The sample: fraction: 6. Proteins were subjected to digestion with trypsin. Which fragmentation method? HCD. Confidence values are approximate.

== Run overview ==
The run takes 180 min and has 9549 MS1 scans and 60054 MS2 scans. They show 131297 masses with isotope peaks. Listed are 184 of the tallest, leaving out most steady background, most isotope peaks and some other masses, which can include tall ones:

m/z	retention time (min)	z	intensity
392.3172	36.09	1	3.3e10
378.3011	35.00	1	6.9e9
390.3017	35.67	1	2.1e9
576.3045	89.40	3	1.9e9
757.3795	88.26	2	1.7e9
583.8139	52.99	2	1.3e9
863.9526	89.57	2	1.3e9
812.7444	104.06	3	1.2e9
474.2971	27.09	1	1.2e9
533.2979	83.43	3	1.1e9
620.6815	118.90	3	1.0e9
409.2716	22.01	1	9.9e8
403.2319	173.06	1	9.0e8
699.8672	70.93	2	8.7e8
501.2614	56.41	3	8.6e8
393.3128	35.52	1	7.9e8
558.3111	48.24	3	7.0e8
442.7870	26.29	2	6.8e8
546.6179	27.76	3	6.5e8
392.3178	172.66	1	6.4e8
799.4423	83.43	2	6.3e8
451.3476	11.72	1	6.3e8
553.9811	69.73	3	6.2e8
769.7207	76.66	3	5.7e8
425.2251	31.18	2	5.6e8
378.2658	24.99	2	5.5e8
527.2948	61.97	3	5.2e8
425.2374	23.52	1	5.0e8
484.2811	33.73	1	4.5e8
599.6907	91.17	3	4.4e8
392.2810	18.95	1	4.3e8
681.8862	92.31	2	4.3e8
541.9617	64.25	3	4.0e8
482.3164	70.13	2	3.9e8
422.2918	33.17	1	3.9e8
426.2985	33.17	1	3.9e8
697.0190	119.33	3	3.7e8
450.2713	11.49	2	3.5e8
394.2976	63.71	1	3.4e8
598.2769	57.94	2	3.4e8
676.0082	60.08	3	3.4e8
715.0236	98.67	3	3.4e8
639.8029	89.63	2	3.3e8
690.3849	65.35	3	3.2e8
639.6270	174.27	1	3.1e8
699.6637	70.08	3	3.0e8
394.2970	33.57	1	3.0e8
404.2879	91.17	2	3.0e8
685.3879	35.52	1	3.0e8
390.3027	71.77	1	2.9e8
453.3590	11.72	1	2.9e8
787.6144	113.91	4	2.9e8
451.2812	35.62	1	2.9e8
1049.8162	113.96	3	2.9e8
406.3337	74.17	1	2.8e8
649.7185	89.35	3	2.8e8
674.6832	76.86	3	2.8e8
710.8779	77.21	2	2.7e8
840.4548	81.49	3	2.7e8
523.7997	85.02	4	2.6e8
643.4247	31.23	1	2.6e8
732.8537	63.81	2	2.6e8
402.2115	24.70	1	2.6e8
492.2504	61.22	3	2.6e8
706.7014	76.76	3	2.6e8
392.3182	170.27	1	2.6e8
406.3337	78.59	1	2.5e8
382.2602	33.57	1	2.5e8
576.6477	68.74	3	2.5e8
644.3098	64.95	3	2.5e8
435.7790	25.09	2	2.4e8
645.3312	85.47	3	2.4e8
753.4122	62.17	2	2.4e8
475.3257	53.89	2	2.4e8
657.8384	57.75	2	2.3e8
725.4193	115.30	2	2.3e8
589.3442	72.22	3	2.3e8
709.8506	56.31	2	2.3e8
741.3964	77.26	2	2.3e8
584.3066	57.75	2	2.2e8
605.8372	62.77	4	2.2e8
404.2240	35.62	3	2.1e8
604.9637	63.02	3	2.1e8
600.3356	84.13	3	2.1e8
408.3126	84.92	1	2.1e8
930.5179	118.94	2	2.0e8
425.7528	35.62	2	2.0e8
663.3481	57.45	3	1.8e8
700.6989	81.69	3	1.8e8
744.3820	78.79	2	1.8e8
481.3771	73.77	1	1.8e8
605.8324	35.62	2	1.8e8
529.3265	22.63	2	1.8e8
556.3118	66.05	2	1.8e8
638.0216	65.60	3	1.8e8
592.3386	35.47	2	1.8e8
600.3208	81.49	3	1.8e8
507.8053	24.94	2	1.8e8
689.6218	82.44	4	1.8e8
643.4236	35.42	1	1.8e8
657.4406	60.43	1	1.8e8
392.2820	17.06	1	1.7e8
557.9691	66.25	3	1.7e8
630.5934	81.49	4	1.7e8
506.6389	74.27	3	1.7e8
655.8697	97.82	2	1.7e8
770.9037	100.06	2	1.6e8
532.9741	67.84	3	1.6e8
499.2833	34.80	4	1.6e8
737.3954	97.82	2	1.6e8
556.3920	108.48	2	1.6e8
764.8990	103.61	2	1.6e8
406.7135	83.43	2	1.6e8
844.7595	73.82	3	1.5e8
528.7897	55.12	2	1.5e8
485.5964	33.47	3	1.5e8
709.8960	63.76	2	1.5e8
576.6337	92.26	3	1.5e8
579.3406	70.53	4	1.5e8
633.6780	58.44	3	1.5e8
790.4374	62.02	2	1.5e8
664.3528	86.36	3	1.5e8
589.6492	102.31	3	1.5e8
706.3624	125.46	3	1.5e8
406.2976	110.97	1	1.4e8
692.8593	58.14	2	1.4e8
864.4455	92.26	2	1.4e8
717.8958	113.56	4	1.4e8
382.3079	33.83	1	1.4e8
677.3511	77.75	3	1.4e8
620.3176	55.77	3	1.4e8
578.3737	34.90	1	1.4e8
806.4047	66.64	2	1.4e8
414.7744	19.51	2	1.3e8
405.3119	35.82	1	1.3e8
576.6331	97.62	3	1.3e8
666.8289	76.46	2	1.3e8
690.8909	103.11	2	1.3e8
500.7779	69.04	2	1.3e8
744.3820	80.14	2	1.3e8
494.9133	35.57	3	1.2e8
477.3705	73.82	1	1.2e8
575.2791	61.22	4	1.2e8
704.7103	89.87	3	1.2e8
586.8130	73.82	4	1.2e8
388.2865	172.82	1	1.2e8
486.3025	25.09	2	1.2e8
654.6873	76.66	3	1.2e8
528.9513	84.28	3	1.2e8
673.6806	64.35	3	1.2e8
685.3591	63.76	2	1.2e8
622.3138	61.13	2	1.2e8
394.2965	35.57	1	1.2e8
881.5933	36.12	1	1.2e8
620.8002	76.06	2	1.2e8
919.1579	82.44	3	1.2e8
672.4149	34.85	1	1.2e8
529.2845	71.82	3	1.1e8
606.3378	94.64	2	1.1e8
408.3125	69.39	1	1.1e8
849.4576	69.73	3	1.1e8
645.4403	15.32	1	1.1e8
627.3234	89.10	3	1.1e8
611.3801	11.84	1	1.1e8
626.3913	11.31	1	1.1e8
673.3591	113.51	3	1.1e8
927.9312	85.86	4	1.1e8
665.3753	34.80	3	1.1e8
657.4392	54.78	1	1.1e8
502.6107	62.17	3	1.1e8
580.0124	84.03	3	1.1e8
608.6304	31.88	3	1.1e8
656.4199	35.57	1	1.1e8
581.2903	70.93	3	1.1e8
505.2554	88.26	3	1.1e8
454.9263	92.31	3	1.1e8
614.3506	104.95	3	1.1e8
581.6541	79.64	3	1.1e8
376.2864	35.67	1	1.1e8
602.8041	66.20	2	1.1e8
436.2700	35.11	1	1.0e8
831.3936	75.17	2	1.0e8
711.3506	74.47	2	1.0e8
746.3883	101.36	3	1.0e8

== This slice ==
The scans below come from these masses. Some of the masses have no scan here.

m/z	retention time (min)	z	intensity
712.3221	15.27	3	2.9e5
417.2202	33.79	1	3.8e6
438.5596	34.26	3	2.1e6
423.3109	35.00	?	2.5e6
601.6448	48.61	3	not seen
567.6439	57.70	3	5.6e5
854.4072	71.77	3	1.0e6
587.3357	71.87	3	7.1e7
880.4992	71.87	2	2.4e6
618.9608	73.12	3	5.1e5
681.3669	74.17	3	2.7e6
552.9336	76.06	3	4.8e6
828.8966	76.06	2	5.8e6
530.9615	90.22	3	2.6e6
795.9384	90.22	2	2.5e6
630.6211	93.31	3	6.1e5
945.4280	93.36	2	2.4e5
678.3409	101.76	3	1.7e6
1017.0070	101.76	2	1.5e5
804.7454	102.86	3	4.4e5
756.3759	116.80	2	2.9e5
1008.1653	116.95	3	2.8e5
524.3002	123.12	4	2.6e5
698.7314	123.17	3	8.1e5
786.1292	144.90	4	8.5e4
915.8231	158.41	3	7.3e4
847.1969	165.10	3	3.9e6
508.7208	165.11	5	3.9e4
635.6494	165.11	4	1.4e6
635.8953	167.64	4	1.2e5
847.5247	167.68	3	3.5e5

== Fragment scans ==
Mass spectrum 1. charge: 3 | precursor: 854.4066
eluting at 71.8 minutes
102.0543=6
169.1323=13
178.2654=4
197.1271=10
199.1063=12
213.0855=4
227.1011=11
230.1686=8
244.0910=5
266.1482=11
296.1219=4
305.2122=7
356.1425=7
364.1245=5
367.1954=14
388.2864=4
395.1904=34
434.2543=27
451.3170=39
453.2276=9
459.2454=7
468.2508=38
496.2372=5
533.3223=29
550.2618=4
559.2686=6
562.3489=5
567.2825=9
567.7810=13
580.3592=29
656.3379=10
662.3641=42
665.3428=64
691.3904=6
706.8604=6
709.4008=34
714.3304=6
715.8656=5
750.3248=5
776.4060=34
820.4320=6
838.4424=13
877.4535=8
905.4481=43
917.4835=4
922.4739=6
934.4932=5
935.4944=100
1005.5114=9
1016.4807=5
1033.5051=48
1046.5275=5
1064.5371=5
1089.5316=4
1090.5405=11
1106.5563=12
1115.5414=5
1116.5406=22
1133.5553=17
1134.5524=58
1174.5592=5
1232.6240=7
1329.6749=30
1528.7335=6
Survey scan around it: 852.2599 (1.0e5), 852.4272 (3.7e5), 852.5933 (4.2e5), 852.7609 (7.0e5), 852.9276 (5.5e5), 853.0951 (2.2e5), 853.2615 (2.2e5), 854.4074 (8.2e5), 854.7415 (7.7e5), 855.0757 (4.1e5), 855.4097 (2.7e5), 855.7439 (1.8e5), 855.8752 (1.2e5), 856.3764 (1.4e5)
Best hit: [+304.2071]-EVENEQTPVS[+79.9663]EPEEEK[+304.2071] (very high, 99%)
Interpreted peaks: imm. E = 102.05; internal PV-CO = 169.13; internal PV = 197.13; internal TP = 199.11; internal EP = 227.10; internal EN = 244.09; cleaved tag = 305.21; internal EPE = 356.14; internal PVS[+79.9663] = 364.12; b1 = 434.25; y1 = 451.32; y5-H2O++ = 459.25; y5++ = 468.25; b2 = 533.32; y2-H2O = 562.35; y7-H3PO4++ = 567.28; y7-H3PO4++ isotope = 567.78; y2 = 580.36; b3 = 662.36; y9-H3PO4++ = 665.34; y3-H2O = 691.39; y3 = 709.40; y9++ = 714.33; y10-H3PO4++ = 715.87; b4 = 776.41; y4-H2O = 820.43; y4 = 838.44; a5 = 877.45; b5 = 905.45; y5-H2O = 917.48; y5 = 935.49; a6 = 1005.51; b6-NH3 = 1016.48; b6 = 1033.51; y6-H2O = 1046.53; y6 = 1064.54; a7 = 1106.56; b7-H2O = 1116.54; y7-H3PO4 = 1133.56; b7 = 1134.55; y8-H3PO4 = 1232.62; y9-H3PO4 = 1329.67; b11-H3PO4 = 1528.73

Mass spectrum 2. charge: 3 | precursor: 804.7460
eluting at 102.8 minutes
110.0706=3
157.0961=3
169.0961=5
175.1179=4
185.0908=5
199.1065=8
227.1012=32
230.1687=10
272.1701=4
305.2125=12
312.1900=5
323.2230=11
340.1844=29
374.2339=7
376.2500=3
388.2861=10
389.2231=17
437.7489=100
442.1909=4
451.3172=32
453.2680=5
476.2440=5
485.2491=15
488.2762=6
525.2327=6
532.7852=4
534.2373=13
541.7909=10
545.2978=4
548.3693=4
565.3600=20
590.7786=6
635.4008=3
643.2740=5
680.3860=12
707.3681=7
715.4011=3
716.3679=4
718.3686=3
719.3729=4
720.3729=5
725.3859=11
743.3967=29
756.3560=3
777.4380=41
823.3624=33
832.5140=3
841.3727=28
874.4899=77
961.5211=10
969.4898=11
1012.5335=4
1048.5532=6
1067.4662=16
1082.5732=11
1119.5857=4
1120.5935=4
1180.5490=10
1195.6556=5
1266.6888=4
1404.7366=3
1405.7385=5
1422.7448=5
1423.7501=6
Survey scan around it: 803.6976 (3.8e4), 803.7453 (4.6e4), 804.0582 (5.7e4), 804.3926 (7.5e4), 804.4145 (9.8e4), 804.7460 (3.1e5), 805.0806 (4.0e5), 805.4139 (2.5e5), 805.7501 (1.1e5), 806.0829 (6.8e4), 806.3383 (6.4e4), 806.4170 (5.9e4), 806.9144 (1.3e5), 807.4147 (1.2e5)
Best hit: [+304.2071]-S[+79.9663]NGPTPELLASSPPDNK[+304.2071] (very high, 98%)
Interpreted peaks: internal SP-CO = 157.10; internal SP = 185.09; internal PT = 199.11; internal PE = 227.10; cleaved tag = 305.21; internal PEL = 340.18; y4++ = 389.22; y5++ = 437.75; y1 = 451.32; internal PELL = 453.27; b2-H3PO4 = 488.28; b3-H3PO4 = 545.30; y2 = 565.36; b3 = 643.27; y3 = 680.39; b5-H3PO4 = 743.40; y4 = 777.44; b5-H2O = 823.36; b5 = 841.37; y5 = 874.49; y6 = 961.52; b7-H3PO4 = 969.49; y7 = 1048.55; b7 = 1067.47; b8-H3PO4 = 1082.57; y8 = 1119.59; y8 isotope = 1120.59; b8 = 1180.55; b9-H3PO4 = 1195.66; b10-H3PO4 = 1266.69

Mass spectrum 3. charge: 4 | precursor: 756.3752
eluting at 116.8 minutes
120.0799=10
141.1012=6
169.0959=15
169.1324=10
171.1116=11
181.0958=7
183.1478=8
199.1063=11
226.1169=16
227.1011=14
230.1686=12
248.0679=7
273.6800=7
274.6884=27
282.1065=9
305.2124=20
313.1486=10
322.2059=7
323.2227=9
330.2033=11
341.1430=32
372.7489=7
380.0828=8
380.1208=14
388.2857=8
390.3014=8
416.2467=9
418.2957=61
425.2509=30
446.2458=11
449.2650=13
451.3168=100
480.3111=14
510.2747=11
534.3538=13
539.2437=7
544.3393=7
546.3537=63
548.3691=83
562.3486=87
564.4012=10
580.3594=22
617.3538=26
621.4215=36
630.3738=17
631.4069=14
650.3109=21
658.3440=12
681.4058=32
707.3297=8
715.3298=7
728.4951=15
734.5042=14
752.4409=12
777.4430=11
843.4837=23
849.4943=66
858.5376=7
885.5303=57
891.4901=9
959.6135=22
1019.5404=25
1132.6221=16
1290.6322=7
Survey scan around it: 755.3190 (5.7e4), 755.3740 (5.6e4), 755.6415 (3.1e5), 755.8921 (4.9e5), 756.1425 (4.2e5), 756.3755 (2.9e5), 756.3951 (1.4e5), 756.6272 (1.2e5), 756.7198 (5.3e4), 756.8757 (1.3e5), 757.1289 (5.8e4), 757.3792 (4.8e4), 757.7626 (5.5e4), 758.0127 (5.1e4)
Best hit: [+304.2071]-GSLPPSPVS[+79.9663]QGTLTSEEELT[+79.9663]PK[+304.2071] (very low, 25%); [+304.2071]-GSLPPSPVSQGTLTS[+79.9663]EEELT[+79.9663]PK[+304.2071] (very low, 20%); [+304.2071]-GSLPPSPVSQGTLT[+79.9663]SEEELT[+79.9663]PK[+304.2071] (very low, 10%); [+304.2071]-GSLPPSPVSQGT[+79.9663]LTSEEELT[+79.9663]PK[+304.2071] (very low, 10%)
The doubt is over which residue is modified.
Interpreted peaks for the first candidate: y2++ = 274.69; cleaved tag = 305.21; y4-H3PO4++ = 372.75; b2 = 449.27; y1 = 451.32; a3 = 534.35; b3-H2O = 544.34; y2 = 548.37; b3 = 562.35; y3-H3PO4 = 631.41; b6 = 843.48

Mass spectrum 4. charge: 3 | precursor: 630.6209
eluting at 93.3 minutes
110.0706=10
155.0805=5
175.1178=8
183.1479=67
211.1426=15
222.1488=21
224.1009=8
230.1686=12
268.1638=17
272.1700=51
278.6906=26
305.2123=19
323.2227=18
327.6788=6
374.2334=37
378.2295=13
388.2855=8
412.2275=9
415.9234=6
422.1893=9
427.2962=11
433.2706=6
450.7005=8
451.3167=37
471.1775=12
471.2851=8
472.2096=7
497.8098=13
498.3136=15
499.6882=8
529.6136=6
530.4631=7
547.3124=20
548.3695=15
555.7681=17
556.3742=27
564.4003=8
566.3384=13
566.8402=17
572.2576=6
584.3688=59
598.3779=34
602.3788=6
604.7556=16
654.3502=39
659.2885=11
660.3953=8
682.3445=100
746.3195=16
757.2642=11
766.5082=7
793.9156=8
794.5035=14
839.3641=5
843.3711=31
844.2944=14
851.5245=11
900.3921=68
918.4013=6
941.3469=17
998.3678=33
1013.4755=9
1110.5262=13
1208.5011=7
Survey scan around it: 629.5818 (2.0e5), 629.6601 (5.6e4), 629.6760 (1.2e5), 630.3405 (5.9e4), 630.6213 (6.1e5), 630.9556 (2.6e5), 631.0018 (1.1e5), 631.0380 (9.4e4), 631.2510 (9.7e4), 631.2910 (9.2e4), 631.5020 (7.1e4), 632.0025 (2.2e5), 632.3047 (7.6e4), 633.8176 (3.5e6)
Best hit: [+304.2071]-S[+79.9663]PLPIGPSSC[+57.0215]AS[+79.9663]PR (very high, 99%)
Interpreted peaks: internal GP = 155.08; y1 = 175.12; internal PL-CO = 183.15; internal PL = 211.14; internal PIG = 268.16; y2 = 272.17; cleaved tag = 305.21; y4-H3PO4 = 412.23; y8-H3PO4++ = 422.19; y9-H3PO4++ = 450.70; y8++ = 471.18; b2-H3PO4 = 471.29; b1 = 472.21; y9++ = 499.69; y11-H3PO4++ = 555.77; y5-H3PO4 = 572.26; b3-H3PO4 = 584.37; y11++ = 604.76; a3 = 654.35; y6-H3PO4 = 659.29; b3 = 682.34; y7-H3PO4 = 746.32; y6 = 757.26; b5-H3PO4 = 794.50; y8-H3PO4 = 843.37; y7 = 844.29; b6-H3PO4 = 851.52; y9-H3PO4 = 900.39; y8 = 941.35; y9 = 998.37; y10-H3PO4 = 1013.48; y11-H3PO4 = 1110.53; y11 = 1208.50

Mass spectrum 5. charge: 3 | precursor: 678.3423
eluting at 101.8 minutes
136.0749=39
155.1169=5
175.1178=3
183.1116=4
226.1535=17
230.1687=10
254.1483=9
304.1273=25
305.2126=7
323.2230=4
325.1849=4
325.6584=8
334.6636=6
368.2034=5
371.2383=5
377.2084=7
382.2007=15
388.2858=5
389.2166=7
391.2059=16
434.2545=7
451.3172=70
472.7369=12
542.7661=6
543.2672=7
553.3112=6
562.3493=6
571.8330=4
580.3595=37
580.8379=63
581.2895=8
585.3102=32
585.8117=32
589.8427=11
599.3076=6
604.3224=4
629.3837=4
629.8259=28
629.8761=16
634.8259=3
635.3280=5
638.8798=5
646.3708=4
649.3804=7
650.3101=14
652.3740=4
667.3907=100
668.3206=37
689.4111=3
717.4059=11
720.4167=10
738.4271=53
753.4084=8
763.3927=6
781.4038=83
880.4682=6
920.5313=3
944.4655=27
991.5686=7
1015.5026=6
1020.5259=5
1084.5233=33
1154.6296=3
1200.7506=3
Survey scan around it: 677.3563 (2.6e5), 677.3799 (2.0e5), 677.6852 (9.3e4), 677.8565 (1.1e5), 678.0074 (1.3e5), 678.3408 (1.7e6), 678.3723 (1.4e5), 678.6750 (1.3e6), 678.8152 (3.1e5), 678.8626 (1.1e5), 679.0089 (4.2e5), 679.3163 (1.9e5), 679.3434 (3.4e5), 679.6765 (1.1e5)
Best hit: [+304.2071]-EM[+15.9949]SLYAS[+79.9663]LASEK[+304.2071] (very high, 99%)
Interpreted peaks: imm. Y = 136.07; cleaved tag = 305.21; b1 = 434.25; y1 = 451.32; y2-H2O = 562.35; y2 = 580.36; b2 = 581.29; b3-CH4SO = 604.32; y3-H2O = 649.38; b3-H2O = 650.31; y3 = 667.39; b3 = 668.32; b4-CH4SO = 717.41; y4-H2O = 720.42; y4 = 738.43; a4 = 753.41; b4-H2O = 763.39; b4 = 781.40; b5-CH4SO = 880.47; y6-H3PO4 = 920.53; b5 = 944.47; y7-H3PO4 = 991.57; b6 = 1015.50; b7-H3PO4 = 1084.52; y8-H3PO4 = 1154.63

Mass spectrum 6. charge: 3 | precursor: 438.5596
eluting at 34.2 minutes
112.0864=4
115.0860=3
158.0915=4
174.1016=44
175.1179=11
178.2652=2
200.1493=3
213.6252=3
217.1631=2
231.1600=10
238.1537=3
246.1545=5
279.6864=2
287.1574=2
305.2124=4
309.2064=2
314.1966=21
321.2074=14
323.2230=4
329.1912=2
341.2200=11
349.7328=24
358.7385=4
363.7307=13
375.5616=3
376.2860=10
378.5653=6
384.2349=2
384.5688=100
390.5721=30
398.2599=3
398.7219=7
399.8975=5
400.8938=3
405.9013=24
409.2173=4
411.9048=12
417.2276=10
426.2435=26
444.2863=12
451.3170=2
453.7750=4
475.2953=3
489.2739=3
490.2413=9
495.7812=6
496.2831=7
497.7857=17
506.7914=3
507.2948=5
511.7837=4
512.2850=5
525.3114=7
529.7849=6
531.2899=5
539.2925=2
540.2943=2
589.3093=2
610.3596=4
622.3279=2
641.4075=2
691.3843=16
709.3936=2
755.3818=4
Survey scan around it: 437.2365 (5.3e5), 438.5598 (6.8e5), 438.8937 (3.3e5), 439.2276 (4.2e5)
Best hit: [+304.2071]-RPS[+79.9663]VPM[+15.9949]AR (very high, 99%)
Interpreted peaks: imm. R-NH3 = 112.09; y1-NH3 = 158.09; y1 = 175.12; b1++ = 231.16; y2 = 246.15; b2++ = 279.69; cleaved tag = 305.21; b3-H3PO4++ = 314.20; y3-CH4SO = 329.19; b4-H3PO4++ = 363.73; precursor-H3PO4+++ = 405.90; precursor-CH4SO+++ = 417.23; y4-CH4SO = 426.24; y4 = 490.24; y5-CH4SO = 525.31; y5 = 589.31; y7-H3PO4 = 755.38

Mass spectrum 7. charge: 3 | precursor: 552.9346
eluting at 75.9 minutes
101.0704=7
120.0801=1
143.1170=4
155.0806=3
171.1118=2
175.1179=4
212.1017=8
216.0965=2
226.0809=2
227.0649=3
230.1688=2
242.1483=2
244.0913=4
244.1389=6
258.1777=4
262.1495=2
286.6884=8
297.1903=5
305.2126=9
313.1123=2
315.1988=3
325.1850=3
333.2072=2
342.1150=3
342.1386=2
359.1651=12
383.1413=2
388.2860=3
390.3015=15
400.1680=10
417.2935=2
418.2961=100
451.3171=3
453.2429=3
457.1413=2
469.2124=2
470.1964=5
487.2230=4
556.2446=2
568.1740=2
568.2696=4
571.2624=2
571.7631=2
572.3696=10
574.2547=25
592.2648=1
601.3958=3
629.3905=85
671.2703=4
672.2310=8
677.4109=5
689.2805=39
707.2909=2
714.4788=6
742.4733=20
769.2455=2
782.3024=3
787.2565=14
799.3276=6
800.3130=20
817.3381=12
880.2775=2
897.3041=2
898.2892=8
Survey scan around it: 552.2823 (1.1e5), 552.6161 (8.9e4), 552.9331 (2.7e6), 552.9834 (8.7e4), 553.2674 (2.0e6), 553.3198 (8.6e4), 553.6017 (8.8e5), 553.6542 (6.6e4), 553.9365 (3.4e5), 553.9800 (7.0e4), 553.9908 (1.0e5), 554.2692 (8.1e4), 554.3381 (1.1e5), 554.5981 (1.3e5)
Best hit: [+304.2071]-IPGGLQDSQDS[+79.9663]R (very high, 98%)
Interpreted peaks: imm. Q = 101.07; internal GL-CO = 143.12; internal PG = 155.08; internal GL = 171.11; y1 = 175.12; internal PGG = 212.10; internal SQ = 216.10; internal LQ = 242.15; internal QD = 244.09; y2-H3PO4 = 244.14; cleaved tag = 305.21; internal PGGL = 325.19; y2 = 342.12; y3-H3PO4 = 359.17; a1 = 390.30; b1 = 418.30; internal PGGLQ = 453.24; y3 = 457.14; y4-H3PO4 = 487.22; y4-NH3 = 568.17; internal PGGLQD = 568.27; y11-H3PO4++ = 571.26; y11-H3PO4++ isotope = 571.76; b3 = 572.37; y5-H3PO4 = 574.25; a4 = 601.40; b4 = 629.39; y5 = 672.23; y6-H3PO4 = 689.28; a5 = 714.48; b5 = 742.47; y6-H2O = 769.25; y6 = 787.26; y7-H3PO4 = 817.34; y7-H2O = 897.30; y7-NH3 = 898.29

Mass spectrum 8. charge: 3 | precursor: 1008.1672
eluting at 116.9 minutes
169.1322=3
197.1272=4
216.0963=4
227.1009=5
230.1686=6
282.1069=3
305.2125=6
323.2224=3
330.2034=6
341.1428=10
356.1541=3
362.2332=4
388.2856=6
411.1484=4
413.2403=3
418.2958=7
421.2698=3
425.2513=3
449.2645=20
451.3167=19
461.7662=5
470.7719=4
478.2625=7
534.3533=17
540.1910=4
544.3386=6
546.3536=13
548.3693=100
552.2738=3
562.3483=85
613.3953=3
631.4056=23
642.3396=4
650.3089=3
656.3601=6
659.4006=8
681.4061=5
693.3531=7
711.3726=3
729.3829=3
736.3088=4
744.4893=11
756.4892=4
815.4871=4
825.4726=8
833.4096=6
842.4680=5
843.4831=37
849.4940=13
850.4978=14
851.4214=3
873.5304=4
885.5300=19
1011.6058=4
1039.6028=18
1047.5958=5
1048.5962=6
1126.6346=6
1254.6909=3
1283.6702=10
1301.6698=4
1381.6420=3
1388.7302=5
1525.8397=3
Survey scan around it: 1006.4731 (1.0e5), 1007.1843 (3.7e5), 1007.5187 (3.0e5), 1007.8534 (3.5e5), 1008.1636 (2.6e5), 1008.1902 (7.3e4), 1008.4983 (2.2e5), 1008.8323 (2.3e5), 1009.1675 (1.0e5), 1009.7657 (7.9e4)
Best hit: [+304.2071]-GSLPPSPVSQGTLTS[+79.9663]EEELT[+79.9663]PK[+304.2071] (moderate, 65%); [+304.2071]-GSLPPSPVSQGTLT[+79.9663]SEEELT[+79.9663]PK[+304.2071] (very low, 25%); [+304.2071]-GSLPPSPVSQGT[+79.9663]LTSEEELT[+79.9663]PK[+304.2071] (very low, 5%)
The doubt is over which residue is modified.
Interpreted peaks for the first candidate: internal PV-CO = 169.13; internal PV = 197.13; internal SQ = 216.10; cleaved tag = 305.21; b1 = 362.23; a2 = 421.27; b2 = 449.26; y1 = 451.32; internal PPSPV = 478.26; a3 = 534.35; b3-H2O = 544.34; y2 = 548.37; b3 = 562.35; y3-H3PO4 = 631.41; b4 = 659.40; y3-H2O = 711.37; y3 = 729.38; y4-H3PO4 = 744.49; a6 = 815.49; b6-H2O = 825.47; y4 = 842.47; b6 = 843.48; y5-H3PO4 = 873.53; a8 = 1011.61; b8 = 1039.60; b9 = 1126.63; b10 = 1254.69; b13 = 1525.84

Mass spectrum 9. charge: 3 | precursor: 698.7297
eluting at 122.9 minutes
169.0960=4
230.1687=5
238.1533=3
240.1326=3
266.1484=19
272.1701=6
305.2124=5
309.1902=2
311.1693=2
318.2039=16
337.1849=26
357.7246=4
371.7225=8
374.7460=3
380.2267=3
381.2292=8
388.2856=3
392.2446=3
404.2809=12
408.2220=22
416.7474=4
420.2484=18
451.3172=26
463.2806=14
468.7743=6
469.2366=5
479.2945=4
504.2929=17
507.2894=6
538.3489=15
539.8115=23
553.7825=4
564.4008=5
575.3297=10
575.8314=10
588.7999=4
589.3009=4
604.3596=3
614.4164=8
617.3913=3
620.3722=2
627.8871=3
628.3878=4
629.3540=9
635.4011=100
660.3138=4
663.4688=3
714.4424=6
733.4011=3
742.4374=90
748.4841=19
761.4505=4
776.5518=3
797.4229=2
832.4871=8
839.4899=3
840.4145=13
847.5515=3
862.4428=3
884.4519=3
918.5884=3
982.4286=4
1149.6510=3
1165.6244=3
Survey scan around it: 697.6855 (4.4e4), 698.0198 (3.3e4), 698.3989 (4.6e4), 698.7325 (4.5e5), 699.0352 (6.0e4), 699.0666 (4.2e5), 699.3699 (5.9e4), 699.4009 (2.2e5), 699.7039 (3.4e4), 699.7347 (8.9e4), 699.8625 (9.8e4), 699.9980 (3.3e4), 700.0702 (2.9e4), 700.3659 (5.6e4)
Best hit: [+304.2071]-SAPS[+79.9663]LPPAAAVLPSK[+304.2071] (very high, 99%)
Interpreted peaks: internal AP = 169.10; internal PAA = 240.13; internal PPA = 266.15; cleaved tag = 305.21; internal PAAA = 311.17; y3++ = 318.20; internal PPAA = 337.18; y4++ = 374.75; b1 = 392.24; internal PPAAA = 408.22; y1 = 451.32; b2 = 463.28; internal PPAAAV = 507.29; y2 = 538.35; y3-H2O = 617.39; y10++ = 627.89; y10++ isotope = 628.39; b4-H3PO4 = 629.35; y3 = 635.40; b5-H3PO4 = 742.44; y4 = 748.48; b6-H3PO4 = 839.49; b5 = 840.41; y5 = 847.55; y6 = 918.59; b10-H3PO4 = 1149.65

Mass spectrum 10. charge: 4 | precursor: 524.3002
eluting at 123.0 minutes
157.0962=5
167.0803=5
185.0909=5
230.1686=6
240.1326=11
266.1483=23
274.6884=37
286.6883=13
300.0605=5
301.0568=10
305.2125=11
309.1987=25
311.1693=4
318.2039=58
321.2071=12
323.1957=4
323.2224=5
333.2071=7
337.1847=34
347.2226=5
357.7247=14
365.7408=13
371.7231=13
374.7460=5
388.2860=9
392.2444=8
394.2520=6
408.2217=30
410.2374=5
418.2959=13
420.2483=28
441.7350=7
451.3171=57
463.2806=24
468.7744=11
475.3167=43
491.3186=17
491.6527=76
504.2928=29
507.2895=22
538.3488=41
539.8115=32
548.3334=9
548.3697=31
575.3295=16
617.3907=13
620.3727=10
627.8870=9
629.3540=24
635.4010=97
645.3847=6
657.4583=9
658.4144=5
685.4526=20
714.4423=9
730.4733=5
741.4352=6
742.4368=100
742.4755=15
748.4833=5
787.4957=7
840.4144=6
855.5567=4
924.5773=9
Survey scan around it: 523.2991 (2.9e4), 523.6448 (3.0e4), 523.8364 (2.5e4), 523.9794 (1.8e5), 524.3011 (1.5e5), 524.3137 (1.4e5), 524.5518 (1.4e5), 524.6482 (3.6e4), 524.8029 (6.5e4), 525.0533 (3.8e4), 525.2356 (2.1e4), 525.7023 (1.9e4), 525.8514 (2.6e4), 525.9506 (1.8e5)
The same neutral mass as scan 9, in a different charge state and at about the same time. Recurring here: that scan's b5, y1, y2, y3, y3++, y4, y4++ and y10++.
Best hit: [+304.2071]-SAPS[+79.9663]LPPAAAVLPSK[+304.2071] (very high, 99%)
Interpreted peaks: internal PS-CO = 157.10; internal PS-H2O = 167.08; internal PS = 185.09; internal PAA = 240.13; internal PPA = 266.15; cleaved tag = 305.21; y3-H2O++ = 309.20; internal PAAA = 311.17; y3++ = 318.20; internal PPAA = 337.18; y4-H2O++ = 365.74; y4++ = 374.75; b1 = 392.24; internal PPAAA = 408.22; internal PAAAV = 410.24; y1 = 451.32; b2 = 463.28; internal PPAAAV = 507.29; y2 = 538.35; y3-H2O = 617.39; y10++ = 627.89; b4-H3PO4 = 629.35; y3 = 635.40; y4-H2O = 730.47; b5-H3PO4 = 742.44; y4 = 748.48; b5 = 840.41

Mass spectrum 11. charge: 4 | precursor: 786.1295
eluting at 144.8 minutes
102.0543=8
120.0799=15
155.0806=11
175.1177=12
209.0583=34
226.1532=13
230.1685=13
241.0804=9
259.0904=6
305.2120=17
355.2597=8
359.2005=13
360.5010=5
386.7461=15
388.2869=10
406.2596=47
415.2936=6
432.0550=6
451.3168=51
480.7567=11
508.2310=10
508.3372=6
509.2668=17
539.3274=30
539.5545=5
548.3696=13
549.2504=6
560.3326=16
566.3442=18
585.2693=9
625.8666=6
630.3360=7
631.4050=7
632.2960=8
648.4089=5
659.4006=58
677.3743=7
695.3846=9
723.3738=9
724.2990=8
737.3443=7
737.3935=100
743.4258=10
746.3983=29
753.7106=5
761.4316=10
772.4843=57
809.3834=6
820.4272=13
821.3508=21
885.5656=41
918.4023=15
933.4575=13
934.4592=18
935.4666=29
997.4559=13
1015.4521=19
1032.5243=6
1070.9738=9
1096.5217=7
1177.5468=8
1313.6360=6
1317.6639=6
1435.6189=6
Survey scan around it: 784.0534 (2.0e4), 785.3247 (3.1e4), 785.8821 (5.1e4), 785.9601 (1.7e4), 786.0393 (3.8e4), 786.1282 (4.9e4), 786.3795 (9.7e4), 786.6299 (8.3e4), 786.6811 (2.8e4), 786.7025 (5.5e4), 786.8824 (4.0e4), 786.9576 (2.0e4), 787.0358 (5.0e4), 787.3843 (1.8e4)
Best hit: [+304.2071]-TPGVLLPGVGGPSAFGM[+15.9949]TS[+79.9663]PPPPTS[+79.9663]PSR (moderate, 65%); [+304.2071]-TPGVLLPGVGGPSAFGM[+15.9949]T[+79.9663]SPPPPTS[+79.9663]PSR (very low, 10%); [+304.2071]-TPGVLLPGVGGPSAFGM[+15.9949]TS[+79.9663]PPPPT[+79.9663]SPSR (very low, 5%); [+304.2071]-TPGVLLPGVGGPS[+79.9663]AFGM[+15.9949]TSPPPPTS[+79.9663]PSR (very low, 5%)
The doubt is over which residue is modified.
Interpreted peaks for the first candidate: imm. F = 120.08; y1 = 175.12; cleaved tag = 305.21; y3 = 359.20; b1 = 406.26; y9++ = 508.23; b3 = 560.33; a4 = 631.41; b4 = 659.40; y7-H3PO4 = 723.37; y6 = 724.30; b5 = 772.48; y8-H3PO4 = 820.43; y7 = 821.35; b6 = 885.57; y8 = 918.40; y9 = 1015.45

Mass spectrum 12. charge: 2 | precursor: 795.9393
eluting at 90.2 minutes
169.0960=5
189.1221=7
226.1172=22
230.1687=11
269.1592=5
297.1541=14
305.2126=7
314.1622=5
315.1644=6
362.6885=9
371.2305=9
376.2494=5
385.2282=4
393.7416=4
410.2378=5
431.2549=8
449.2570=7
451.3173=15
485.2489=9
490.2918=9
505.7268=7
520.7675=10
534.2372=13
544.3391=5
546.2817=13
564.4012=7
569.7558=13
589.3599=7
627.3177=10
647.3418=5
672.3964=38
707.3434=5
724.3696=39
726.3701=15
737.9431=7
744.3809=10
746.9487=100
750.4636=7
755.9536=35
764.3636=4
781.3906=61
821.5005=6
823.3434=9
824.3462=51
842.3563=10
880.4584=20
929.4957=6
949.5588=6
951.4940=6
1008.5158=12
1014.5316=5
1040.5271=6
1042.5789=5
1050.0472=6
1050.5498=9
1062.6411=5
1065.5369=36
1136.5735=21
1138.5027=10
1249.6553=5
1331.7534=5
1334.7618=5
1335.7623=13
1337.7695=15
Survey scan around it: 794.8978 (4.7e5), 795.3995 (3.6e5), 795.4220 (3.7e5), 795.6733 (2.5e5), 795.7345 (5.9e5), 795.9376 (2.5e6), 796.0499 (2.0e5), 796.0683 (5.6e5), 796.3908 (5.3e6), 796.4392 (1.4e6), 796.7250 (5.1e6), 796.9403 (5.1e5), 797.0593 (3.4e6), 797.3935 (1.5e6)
Best hit: [+304.2071]-GS[+79.9663]LGAAGELK[+304.2071] (very high, 99%)
Interpreted peaks: cleaved tag = 305.21; b2-H3PO4 = 431.25; y1 = 451.32; b3-H3PO4 = 544.34; y2 = 564.40; b5-H3PO4 = 672.40; precursor-H3PO4++ = 746.95; y4 = 750.46; y5 = 821.50; b8-H3PO4 = 929.50; y7 = 949.56; b9-H3PO4 = 1042.58; y8 = 1062.64

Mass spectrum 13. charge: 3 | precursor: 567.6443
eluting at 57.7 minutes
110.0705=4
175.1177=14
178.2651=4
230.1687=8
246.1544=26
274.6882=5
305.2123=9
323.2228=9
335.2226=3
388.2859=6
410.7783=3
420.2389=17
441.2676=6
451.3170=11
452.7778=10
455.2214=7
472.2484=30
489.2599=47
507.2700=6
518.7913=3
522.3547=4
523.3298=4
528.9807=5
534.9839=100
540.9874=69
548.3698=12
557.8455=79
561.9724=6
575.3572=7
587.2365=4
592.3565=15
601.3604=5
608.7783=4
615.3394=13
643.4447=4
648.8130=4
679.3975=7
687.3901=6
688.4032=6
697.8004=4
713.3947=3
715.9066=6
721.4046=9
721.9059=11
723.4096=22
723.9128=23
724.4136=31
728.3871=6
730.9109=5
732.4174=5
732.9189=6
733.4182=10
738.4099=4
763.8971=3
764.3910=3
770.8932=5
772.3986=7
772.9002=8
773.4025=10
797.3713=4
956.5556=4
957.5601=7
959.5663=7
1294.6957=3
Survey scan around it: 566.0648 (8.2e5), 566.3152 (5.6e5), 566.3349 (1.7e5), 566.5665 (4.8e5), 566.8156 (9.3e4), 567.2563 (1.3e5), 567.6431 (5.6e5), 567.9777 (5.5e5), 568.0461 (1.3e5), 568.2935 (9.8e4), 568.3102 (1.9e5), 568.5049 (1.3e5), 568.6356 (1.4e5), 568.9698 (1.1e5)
Best hit: [+304.2071]-DS[+79.9663]PLK[+304.2071]PEAR (very high, 99%)
Interpreted peaks: y1 = 175.12; y2 = 246.15; cleaved tag = 305.21; b1 = 420.24; y5++ = 452.78; y4-NH3 = 455.22; y4 = 472.25; b2-H3PO4 = 489.26; precursor-H3PO4+++ = 534.98; y7++ = 557.85; precursor-NH3+++ = 561.97; b2 = 587.24; y8-H3PO4++ = 592.36; b5++ = 615.34; internal PLK[+304.2071] = 643.44; b7-H3PO4++ = 679.40; b7++ = 728.39; b8++ = 763.90; b4 = 797.37

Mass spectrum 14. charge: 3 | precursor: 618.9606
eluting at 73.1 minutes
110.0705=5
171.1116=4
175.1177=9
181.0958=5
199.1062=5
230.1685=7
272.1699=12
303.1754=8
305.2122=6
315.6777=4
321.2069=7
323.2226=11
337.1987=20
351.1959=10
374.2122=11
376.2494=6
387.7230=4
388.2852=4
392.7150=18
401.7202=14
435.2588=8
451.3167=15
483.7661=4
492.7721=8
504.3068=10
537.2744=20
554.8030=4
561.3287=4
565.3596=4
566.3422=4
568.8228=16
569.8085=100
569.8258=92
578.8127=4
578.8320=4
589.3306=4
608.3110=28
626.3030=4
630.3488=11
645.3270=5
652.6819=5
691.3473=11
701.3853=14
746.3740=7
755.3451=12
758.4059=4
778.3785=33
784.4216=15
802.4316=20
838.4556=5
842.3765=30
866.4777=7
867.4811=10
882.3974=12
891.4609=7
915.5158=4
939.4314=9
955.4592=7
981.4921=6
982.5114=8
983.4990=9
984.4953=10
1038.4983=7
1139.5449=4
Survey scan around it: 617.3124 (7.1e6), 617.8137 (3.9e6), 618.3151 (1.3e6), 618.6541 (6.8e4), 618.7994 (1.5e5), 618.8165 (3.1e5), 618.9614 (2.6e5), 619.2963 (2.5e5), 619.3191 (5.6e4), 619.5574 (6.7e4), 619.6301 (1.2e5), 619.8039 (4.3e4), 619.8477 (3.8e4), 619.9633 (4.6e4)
Best hit: [+304.2071]-AGAGS[+79.9663]ATLSM[+15.9949]AYAGAR (very high, 99%)
Interpreted peaks: y1 = 175.12; y3 = 303.18; cleaved tag = 305.21; y4 = 374.21; b1 = 376.25; b3 = 504.31; y5 = 537.27; b4 = 561.33; y6 = 608.31; b5-H3PO4 = 630.35; y7-CH4SO = 691.35; b6-H3PO4 = 701.39; y7 = 755.35; y8-CH4SO = 778.38; b7-H3PO4 = 802.43; y8 = 842.38; b7-H2O = 882.40; y9-CH4SO = 891.46; b8-H3PO4 = 915.52; y9 = 955.46; y10-H2O = 1038.50

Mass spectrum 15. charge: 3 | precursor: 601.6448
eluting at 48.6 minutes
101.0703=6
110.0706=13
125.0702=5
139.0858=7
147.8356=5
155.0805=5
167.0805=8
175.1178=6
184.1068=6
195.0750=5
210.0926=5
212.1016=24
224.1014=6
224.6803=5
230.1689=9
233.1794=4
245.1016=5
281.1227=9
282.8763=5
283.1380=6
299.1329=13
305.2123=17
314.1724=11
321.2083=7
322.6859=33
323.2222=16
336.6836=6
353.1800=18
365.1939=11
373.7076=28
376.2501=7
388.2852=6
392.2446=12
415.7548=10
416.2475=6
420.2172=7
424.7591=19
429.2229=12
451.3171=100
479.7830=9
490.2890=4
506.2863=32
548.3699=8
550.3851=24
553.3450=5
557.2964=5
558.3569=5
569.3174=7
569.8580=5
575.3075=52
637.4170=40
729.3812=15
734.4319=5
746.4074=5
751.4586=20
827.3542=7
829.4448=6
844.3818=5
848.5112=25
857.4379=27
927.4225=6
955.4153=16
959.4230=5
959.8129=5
Best hit: [+304.2071]-SNS[+79.9663]PGQPNSVK[+304.2071] (very high, 99%)
Interpreted peaks: imm. Q = 101.07; internal PG = 155.08; internal PN-CO = 184.11; internal PN = 212.10; internal PNS-H2O = 281.12; internal PGQ = 283.14; internal PNS = 299.13; cleaved tag = 305.21; b1 = 392.24; y5-H2O++ = 415.75; y5-NH3++ = 416.25; y5++ = 424.76; y1 = 451.32; y6-H2O++ = 479.78; b2 = 506.29; y2 = 550.39; b3-H3PO4 = 575.31; y3 = 637.42; b5-H3PO4 = 729.38; y4-NH3 = 734.43; y4 = 751.46; b5 = 827.35; y5 = 848.51; b6-H3PO4 = 857.44; a6 = 927.42; b6 = 955.42

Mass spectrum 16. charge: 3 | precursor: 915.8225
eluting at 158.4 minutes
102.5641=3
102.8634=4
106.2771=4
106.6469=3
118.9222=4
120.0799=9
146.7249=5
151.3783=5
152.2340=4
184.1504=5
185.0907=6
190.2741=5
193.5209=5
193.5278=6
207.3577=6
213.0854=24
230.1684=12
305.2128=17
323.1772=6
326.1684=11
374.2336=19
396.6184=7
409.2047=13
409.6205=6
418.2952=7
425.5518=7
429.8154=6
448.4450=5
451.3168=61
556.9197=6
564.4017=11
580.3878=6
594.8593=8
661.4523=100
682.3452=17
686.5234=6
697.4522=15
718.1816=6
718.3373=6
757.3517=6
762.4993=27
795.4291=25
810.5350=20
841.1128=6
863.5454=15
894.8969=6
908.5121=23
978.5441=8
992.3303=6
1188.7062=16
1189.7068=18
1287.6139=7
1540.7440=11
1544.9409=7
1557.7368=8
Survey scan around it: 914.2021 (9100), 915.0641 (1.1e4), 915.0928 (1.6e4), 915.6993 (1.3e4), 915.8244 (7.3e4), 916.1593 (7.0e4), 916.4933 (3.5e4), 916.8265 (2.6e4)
Best hit: [+304.2071]-S[+79.9663]PLLLSDSC[+57.0215]SLPDLTTPLK[+304.2071] (very high, 99%)
Interpreted peaks: internal PD-CO = 185.09; internal PD = 213.09; cleaved tag = 305.21; internal LPD = 326.17; y1 = 451.32; y2 = 564.40; y8++ = 594.86; y3 = 661.45; b3 = 682.35; b4-H3PO4 = 697.45; y4 = 762.50; b4 = 795.43; b5-H3PO4 = 810.54; y5 = 863.55; b5 = 908.51; y8 = 1188.71; y8 isotope = 1189.71; b11 = 1557.74

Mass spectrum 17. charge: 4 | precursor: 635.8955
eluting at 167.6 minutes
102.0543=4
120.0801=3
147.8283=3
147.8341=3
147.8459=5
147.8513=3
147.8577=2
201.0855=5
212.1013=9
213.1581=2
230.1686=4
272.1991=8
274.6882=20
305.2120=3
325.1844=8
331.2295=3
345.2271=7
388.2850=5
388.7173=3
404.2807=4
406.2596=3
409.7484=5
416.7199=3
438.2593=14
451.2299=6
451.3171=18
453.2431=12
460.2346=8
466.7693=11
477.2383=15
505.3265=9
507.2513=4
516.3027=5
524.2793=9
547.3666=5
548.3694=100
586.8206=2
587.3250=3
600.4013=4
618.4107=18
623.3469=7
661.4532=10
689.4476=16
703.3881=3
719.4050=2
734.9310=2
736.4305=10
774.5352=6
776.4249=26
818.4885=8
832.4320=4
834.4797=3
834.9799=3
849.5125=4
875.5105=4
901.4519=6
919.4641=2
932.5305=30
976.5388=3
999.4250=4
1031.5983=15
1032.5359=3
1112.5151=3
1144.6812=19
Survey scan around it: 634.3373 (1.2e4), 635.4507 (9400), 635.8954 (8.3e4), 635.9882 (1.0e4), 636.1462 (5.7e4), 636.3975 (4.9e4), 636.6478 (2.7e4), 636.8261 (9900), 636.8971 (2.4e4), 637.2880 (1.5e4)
Best hit: [+304.2071]-VTIAQ[+0.9840]GGVLPNIQAVLLPK[+304.2071] (very high, 99%)
Interpreted peaks: internal AQ[+0.9840] = 201.09; internal PN = 212.10; internal VL = 213.16; y2++ = 274.69; cleaved tag = 305.21; internal LPN = 325.18; y3++ = 331.23; b1 = 404.28; y1 = 451.32; internal PNIQ = 453.24; b2 = 505.33; internal PNIQA = 524.28; y2 = 548.37; b3-H2O = 600.40; b3 = 618.41; internal PNIQAV = 623.35; y3 = 661.45; b4 = 689.45; y4 = 774.54; b5 = 818.49; b6 = 875.51; b7 = 932.53; b8 = 1031.60; b9 = 1144.68

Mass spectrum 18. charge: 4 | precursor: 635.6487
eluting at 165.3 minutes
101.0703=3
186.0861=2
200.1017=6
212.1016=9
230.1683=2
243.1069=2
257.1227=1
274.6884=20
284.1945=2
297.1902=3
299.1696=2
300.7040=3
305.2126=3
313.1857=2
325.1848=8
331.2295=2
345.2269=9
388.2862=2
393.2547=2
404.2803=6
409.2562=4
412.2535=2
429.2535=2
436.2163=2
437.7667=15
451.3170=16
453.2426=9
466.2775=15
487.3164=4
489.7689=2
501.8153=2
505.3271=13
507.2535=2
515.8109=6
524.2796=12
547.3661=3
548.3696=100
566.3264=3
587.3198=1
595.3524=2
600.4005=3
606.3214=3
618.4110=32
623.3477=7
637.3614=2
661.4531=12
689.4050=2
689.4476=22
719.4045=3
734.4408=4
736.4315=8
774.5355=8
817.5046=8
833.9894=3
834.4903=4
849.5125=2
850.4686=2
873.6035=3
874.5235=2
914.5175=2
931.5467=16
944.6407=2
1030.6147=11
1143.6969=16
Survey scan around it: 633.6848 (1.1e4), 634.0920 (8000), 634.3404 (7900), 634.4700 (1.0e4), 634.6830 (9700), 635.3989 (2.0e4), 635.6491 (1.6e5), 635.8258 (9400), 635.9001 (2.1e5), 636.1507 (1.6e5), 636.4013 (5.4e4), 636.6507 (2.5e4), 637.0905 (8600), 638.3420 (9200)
Compared with scan 17, the neutral mass is about 0.99 Da lighter. Recurring here: that scan's b3, b4, y1, y2, y2++, y3, y3++ and y4. Moved by the same mass: that scan's b5 to 817.50, b6 to 874.52, b7 to 931.55, b8 to 1030.61, b9 to 1143.70.
Best hit: [+304.2071]-VTIAQGGVLPNIQAVLLPK[+304.2071] (very high, 99%)
Interpreted peaks: imm. Q = 101.07; internal QG = 186.09; internal AQ = 200.10; internal PN = 212.10; internal QGG = 243.11; internal AQG = 257.12; y2++ = 274.69; internal AVL = 284.19; internal QAV = 299.17; cleaved tag = 305.21; internal IAQ = 313.19; internal LPN = 325.18; y3++ = 331.23; b1 = 404.28; internal IQAV = 412.25; y1 = 451.32; internal PNIQ = 453.24; b2-H2O = 487.32; b2 = 505.33; internal PNIQA = 524.28; y2 = 548.37; b3-H2O = 600.40; b3 = 618.41; internal PNIQAV = 623.35; y3 = 661.45; b4 = 689.45; y4 = 774.54; b5 = 817.50; y5 = 873.60; b6 = 874.52; b7-NH3 = 914.52; b7 = 931.55; y6 = 944.64; b8 = 1030.61; b9 = 1143.70

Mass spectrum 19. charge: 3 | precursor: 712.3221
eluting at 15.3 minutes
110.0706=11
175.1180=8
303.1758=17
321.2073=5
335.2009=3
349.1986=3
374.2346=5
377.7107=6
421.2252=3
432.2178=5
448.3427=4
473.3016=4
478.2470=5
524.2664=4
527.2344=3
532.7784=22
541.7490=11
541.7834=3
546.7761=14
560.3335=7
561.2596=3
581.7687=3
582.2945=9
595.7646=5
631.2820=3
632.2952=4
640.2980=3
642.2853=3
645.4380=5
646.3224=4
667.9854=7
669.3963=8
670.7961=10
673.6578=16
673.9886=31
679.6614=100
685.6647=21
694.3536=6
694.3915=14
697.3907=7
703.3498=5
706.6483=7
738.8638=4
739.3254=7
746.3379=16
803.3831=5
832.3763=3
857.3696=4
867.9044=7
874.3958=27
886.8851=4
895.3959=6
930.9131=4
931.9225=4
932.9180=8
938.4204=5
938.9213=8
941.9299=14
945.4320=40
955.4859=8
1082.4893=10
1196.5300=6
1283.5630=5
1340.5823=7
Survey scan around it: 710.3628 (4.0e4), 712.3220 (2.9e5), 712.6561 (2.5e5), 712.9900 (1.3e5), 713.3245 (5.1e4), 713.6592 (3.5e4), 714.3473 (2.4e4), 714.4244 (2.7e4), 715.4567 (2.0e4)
Best hit: [+304.2071]-S[+79.9663]VSHGSNHAQNAEEQR (very high, 99%)
Interpreted peaks: imm. H = 110.07; y1 = 175.12; y2 = 303.18; b4-H3PO4++ = 349.20; b5-H3PO4++ = 377.71; b6-H3PO4++ = 421.23; y3 = 432.22; b2-H3PO4 = 473.30; b7-H3PO4++ = 478.25; b7++ = 527.23; y9++ = 541.75; b8-H3PO4++ = 546.78; b3-H3PO4 = 560.33; y4 = 561.26; b9-H3PO4++ = 582.29; b8++ = 595.76; b9++ = 631.28; y5 = 632.30; b3-H2O = 640.30; y11++ = 642.29; b10-H3PO4++ = 646.32; y12++ = 670.80; precursor-H3PO4+++ = 679.66; b4-H3PO4 = 697.39; b11-H3PO4++ = 703.35; precursor-NH3+++ = 706.65; b12-H3PO4++ = 738.86; y13++ = 739.33; y6 = 746.34; b13-H3PO4++ = 803.38; y15++ = 832.38; y7-NH3 = 857.37; b14-H3PO4++ = 867.90; y7 = 874.40; y8 = 945.43; b7-H3PO4 = 955.49; y9 = 1082.49; y10 = 1196.53; y11 = 1283.56; y12 = 1340.58

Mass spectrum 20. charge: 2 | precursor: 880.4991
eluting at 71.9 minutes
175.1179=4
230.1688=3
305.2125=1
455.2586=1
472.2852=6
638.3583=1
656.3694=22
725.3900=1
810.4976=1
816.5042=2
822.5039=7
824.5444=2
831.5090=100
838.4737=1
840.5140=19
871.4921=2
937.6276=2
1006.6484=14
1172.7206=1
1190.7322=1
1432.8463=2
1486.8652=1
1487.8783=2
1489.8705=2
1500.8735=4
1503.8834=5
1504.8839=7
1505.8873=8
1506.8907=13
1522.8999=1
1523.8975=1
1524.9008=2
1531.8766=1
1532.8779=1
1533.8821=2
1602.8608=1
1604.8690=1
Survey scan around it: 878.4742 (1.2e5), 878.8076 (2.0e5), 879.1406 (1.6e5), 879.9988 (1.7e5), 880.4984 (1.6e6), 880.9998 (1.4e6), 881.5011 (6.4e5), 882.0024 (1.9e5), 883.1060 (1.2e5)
Best hit: [+304.2071]-SK[+304.2071]LS[+79.9663]PSPSLR (very high, 98%)
Interpreted peaks: y1 = 175.12; cleaved tag = 305.21; y4-NH3 = 455.26; y4 = 472.29; y6-H2O = 638.36; y6 = 656.37; y7-H3PO4 = 725.39; b2 = 824.54; precursor-H3PO4++ = 831.51; y8-H3PO4 = 838.47; precursor-H2O++ = 871.49; b3 = 937.63; b4-H3PO4 = 1006.65; b6-H3PO4 = 1190.73

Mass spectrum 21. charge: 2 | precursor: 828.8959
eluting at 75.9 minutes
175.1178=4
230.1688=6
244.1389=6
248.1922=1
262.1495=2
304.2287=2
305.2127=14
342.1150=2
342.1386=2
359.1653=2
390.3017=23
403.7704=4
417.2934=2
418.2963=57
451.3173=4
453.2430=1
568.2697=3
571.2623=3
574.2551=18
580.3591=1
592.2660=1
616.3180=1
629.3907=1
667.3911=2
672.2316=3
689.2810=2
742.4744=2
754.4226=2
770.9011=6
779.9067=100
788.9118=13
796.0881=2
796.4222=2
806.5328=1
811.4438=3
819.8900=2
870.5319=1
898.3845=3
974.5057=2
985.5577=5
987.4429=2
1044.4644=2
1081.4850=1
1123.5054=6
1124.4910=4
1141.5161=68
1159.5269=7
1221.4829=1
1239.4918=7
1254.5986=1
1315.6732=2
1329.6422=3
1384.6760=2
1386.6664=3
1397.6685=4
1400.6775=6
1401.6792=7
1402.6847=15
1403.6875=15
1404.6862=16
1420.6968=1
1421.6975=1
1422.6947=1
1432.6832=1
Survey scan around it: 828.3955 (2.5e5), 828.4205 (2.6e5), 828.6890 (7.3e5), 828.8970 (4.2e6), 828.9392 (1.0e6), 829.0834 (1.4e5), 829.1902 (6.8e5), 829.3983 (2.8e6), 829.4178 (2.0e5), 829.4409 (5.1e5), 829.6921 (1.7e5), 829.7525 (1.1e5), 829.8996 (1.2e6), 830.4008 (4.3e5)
Same neutral mass as scan 7, at another charge and at about the same time. Recurring here: that scan's b1, b4, b5, y1, y2 and y5.
Best hit: [+304.2071]-IPGGLQDSQDS[+79.9663]R (very high, 99%)
Interpreted peaks: y1 = 175.12; y2-H3PO4 = 244.14; cleaved tag = 305.21; y2 = 342.12; y3-H3PO4 = 359.17; a1 = 390.30; b1 = 418.30; internal PGGLQ = 453.24; internal PGGLQD = 568.27; y11-H3PO4++ = 571.26; y5-H3PO4 = 574.26; b4 = 629.39; y5 = 672.23; y6-H3PO4 = 689.28; b5 = 742.47; precursor-H3PO4++ = 779.91; precursor-H2O++ = 819.89; b6 = 870.53; b7 = 985.56; y9-H3PO4 = 987.44; y10-H3PO4 = 1044.46; y11-H3PO4 = 1141.52; y11-H2O = 1221.48; y11 = 1239.49; b10 = 1315.67

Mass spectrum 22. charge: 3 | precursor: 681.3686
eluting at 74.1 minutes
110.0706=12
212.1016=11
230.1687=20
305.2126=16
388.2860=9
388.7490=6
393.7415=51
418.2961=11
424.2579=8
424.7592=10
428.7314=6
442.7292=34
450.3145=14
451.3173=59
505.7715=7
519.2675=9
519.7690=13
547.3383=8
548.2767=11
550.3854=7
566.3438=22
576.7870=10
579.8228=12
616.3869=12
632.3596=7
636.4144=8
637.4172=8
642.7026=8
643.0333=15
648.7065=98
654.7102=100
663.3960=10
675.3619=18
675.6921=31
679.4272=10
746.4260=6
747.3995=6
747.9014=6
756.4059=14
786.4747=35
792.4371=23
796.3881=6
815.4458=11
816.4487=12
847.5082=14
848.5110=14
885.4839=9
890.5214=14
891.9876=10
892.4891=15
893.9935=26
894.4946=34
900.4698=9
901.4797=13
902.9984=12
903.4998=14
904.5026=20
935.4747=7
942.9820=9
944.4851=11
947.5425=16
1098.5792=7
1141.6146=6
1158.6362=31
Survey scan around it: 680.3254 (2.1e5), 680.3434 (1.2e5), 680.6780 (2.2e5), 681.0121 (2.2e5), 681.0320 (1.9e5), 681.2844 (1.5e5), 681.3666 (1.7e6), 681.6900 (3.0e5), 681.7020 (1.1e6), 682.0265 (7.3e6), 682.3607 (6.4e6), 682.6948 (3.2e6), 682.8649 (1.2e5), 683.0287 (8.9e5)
Best hit: [+304.2071]-LERT[+79.9663]PNGPNIDK[+304.2071] (very high, 99%)
Interpreted peaks: internal PN = 212.10; cleaved tag = 305.21; b4-H3PO4++ = 393.74; b1 = 418.30; b4++ = 442.73; y1 = 451.32; b2 = 547.34; b6++ = 548.28; y2 = 566.34; b7++ = 576.79; y8++ = 579.82; precursor-H3PO4+++ = 648.71; precursor-H2O+++ = 675.36; precursor-NH3+++ = 675.69; y3 = 679.43; b11-H3PO4++ = 747.40; b11-H3PO4++ isotope = 747.90; b4-H3PO4 = 786.47; b11++ = 796.39; y5 = 890.52; y6 = 947.54; y8-NH3 = 1141.61; y8 = 1158.64

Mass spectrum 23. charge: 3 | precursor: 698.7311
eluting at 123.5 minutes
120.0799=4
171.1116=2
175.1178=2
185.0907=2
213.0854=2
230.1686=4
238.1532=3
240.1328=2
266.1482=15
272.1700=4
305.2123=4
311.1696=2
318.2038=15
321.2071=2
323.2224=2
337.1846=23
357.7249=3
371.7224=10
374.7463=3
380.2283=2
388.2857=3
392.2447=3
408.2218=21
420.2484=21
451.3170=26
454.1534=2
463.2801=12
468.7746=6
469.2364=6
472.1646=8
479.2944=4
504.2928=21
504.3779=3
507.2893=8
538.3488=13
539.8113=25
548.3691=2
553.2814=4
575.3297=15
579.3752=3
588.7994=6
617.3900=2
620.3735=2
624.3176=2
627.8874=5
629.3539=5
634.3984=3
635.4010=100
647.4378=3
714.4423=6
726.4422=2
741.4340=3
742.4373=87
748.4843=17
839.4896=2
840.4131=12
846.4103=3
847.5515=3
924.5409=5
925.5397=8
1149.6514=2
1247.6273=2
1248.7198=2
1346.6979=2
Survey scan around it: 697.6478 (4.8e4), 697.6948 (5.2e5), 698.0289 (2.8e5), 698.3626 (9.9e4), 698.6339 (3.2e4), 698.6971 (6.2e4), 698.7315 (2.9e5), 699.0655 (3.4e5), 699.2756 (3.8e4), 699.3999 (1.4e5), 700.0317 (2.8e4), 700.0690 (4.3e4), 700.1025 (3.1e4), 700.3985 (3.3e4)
Same neutral mass as scan 10, at another charge and at about the same time. The peaks in common include scan 10's b5, y1, y2, y3, y3++, y4, y4++ and y10++.
Best hit: [+304.2071]-SAPS[+79.9663]LPPAAAVLPSK[+304.2071] (very high, 99%)
Interpreted peaks: internal AV = 171.11; internal PS = 185.09; internal PAA = 240.13; internal PPA = 266.15; cleaved tag = 305.21; internal PAAA = 311.17; y3++ = 318.20; internal PPAA = 337.18; y4++ = 374.75; b1 = 392.24; internal PPAAA = 408.22; y1 = 451.32; b2 = 463.28; internal PPAAAV = 507.29; y2 = 538.35; y3-H2O = 617.39; y10++ = 627.89; b4-H3PO4 = 629.35; y3 = 635.40; b5-H3PO4 = 742.44; y4 = 748.48; b6-H3PO4 = 839.49; b5 = 840.41; y5 = 847.55; b10-H3PO4 = 1149.65; b10 = 1247.63; b11-H3PO4 = 1248.72; b11 = 1346.70

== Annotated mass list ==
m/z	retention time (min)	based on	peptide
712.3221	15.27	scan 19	[+304.2071]-S[+79.9663]VSHGSNHAQNAEEQR
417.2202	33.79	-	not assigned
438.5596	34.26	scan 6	[+304.2071]-RPS[+79.9663]VPM[+15.9949]AR
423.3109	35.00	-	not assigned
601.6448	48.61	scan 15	[+304.2071]-SNS[+79.9663]PGQPNSVK[+304.2071]
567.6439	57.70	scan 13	[+304.2071]-DS[+79.9663]PLK[+304.2071]PEAR
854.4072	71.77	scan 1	[+304.2071]-EVENEQTPVS[+79.9663]EPEEEK[+304.2071]
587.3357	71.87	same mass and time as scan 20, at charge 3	[+304.2071]-SK[+304.2071]LS[+79.9663]PSPSLR
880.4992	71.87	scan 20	[+304.2071]-SK[+304.2071]LS[+79.9663]PSPSLR
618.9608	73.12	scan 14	[+304.2071]-AGAGS[+79.9663]ATLSM[+15.9949]AYAGAR
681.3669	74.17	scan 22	[+304.2071]-LERT[+79.9663]PNGPNIDK[+304.2071]
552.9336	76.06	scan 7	[+304.2071]-IPGGLQDSQDS[+79.9663]R
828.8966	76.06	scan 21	[+304.2071]-IPGGLQDSQDS[+79.9663]R
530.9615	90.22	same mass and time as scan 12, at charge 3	[+304.2071]-GS[+79.9663]LGAAGELK[+304.2071]
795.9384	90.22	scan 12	[+304.2071]-GS[+79.9663]LGAAGELK[+304.2071]
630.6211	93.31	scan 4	[+304.2071]-S[+79.9663]PLPIGPSSC[+57.0215]AS[+79.9663]PR
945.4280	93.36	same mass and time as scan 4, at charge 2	[+304.2071]-S[+79.9663]PLPIGPSSC[+57.0215]AS[+79.9663]PR
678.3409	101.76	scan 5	[+304.2071]-EM[+15.9949]SLYAS[+79.9663]LASEK[+304.2071]
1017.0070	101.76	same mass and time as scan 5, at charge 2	[+304.2071]-EM[+15.9949]SLYAS[+79.9663]LASEK[+304.2071]
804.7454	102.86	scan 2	[+304.2071]-S[+79.9663]NGPTPELLASSPPDNK[+304.2071]
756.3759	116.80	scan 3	[+304.2071]-GSLPPSPVS[+79.9663]QGTLTSEEELT[+79.9663]PK[+304.2071] (only a guess)
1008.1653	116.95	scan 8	[+304.2071]-GSLPPSPVSQGTLTS[+79.9663]EEELT[+79.9663]PK[+304.2071] (site uncertain)
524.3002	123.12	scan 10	[+304.2071]-SAPS[+79.9663]LPPAAAVLPSK[+304.2071]
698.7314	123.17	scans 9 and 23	[+304.2071]-SAPS[+79.9663]LPPAAAVLPSK[+304.2071]
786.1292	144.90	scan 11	[+304.2071]-TPGVLLPGVGGPSAFGM[+15.9949]TS[+79.9663]PPPPTS[+79.9663]PSR (site uncertain)
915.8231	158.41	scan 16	[+304.2071]-S[+79.9663]PLLLSDSC[+57.0215]SLPDLTTPLK[+304.2071]
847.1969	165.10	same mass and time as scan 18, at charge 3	[+304.2071]-VTIAQGGVLPNIQAVLLPK[+304.2071]
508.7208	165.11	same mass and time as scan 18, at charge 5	[+304.2071]-VTIAQGGVLPNIQAVLLPK[+304.2071]
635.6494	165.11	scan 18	[+304.2071]-VTIAQGGVLPNIQAVLLPK[+304.2071]
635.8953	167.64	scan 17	[+304.2071]-VTIAQ[+0.9840]GGVLPNIQAVLLPK[+304.2071]
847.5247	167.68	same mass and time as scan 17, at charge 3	[+304.2071]-VTIAQ[+0.9840]GGVLPNIQAVLLPK[+304.2071]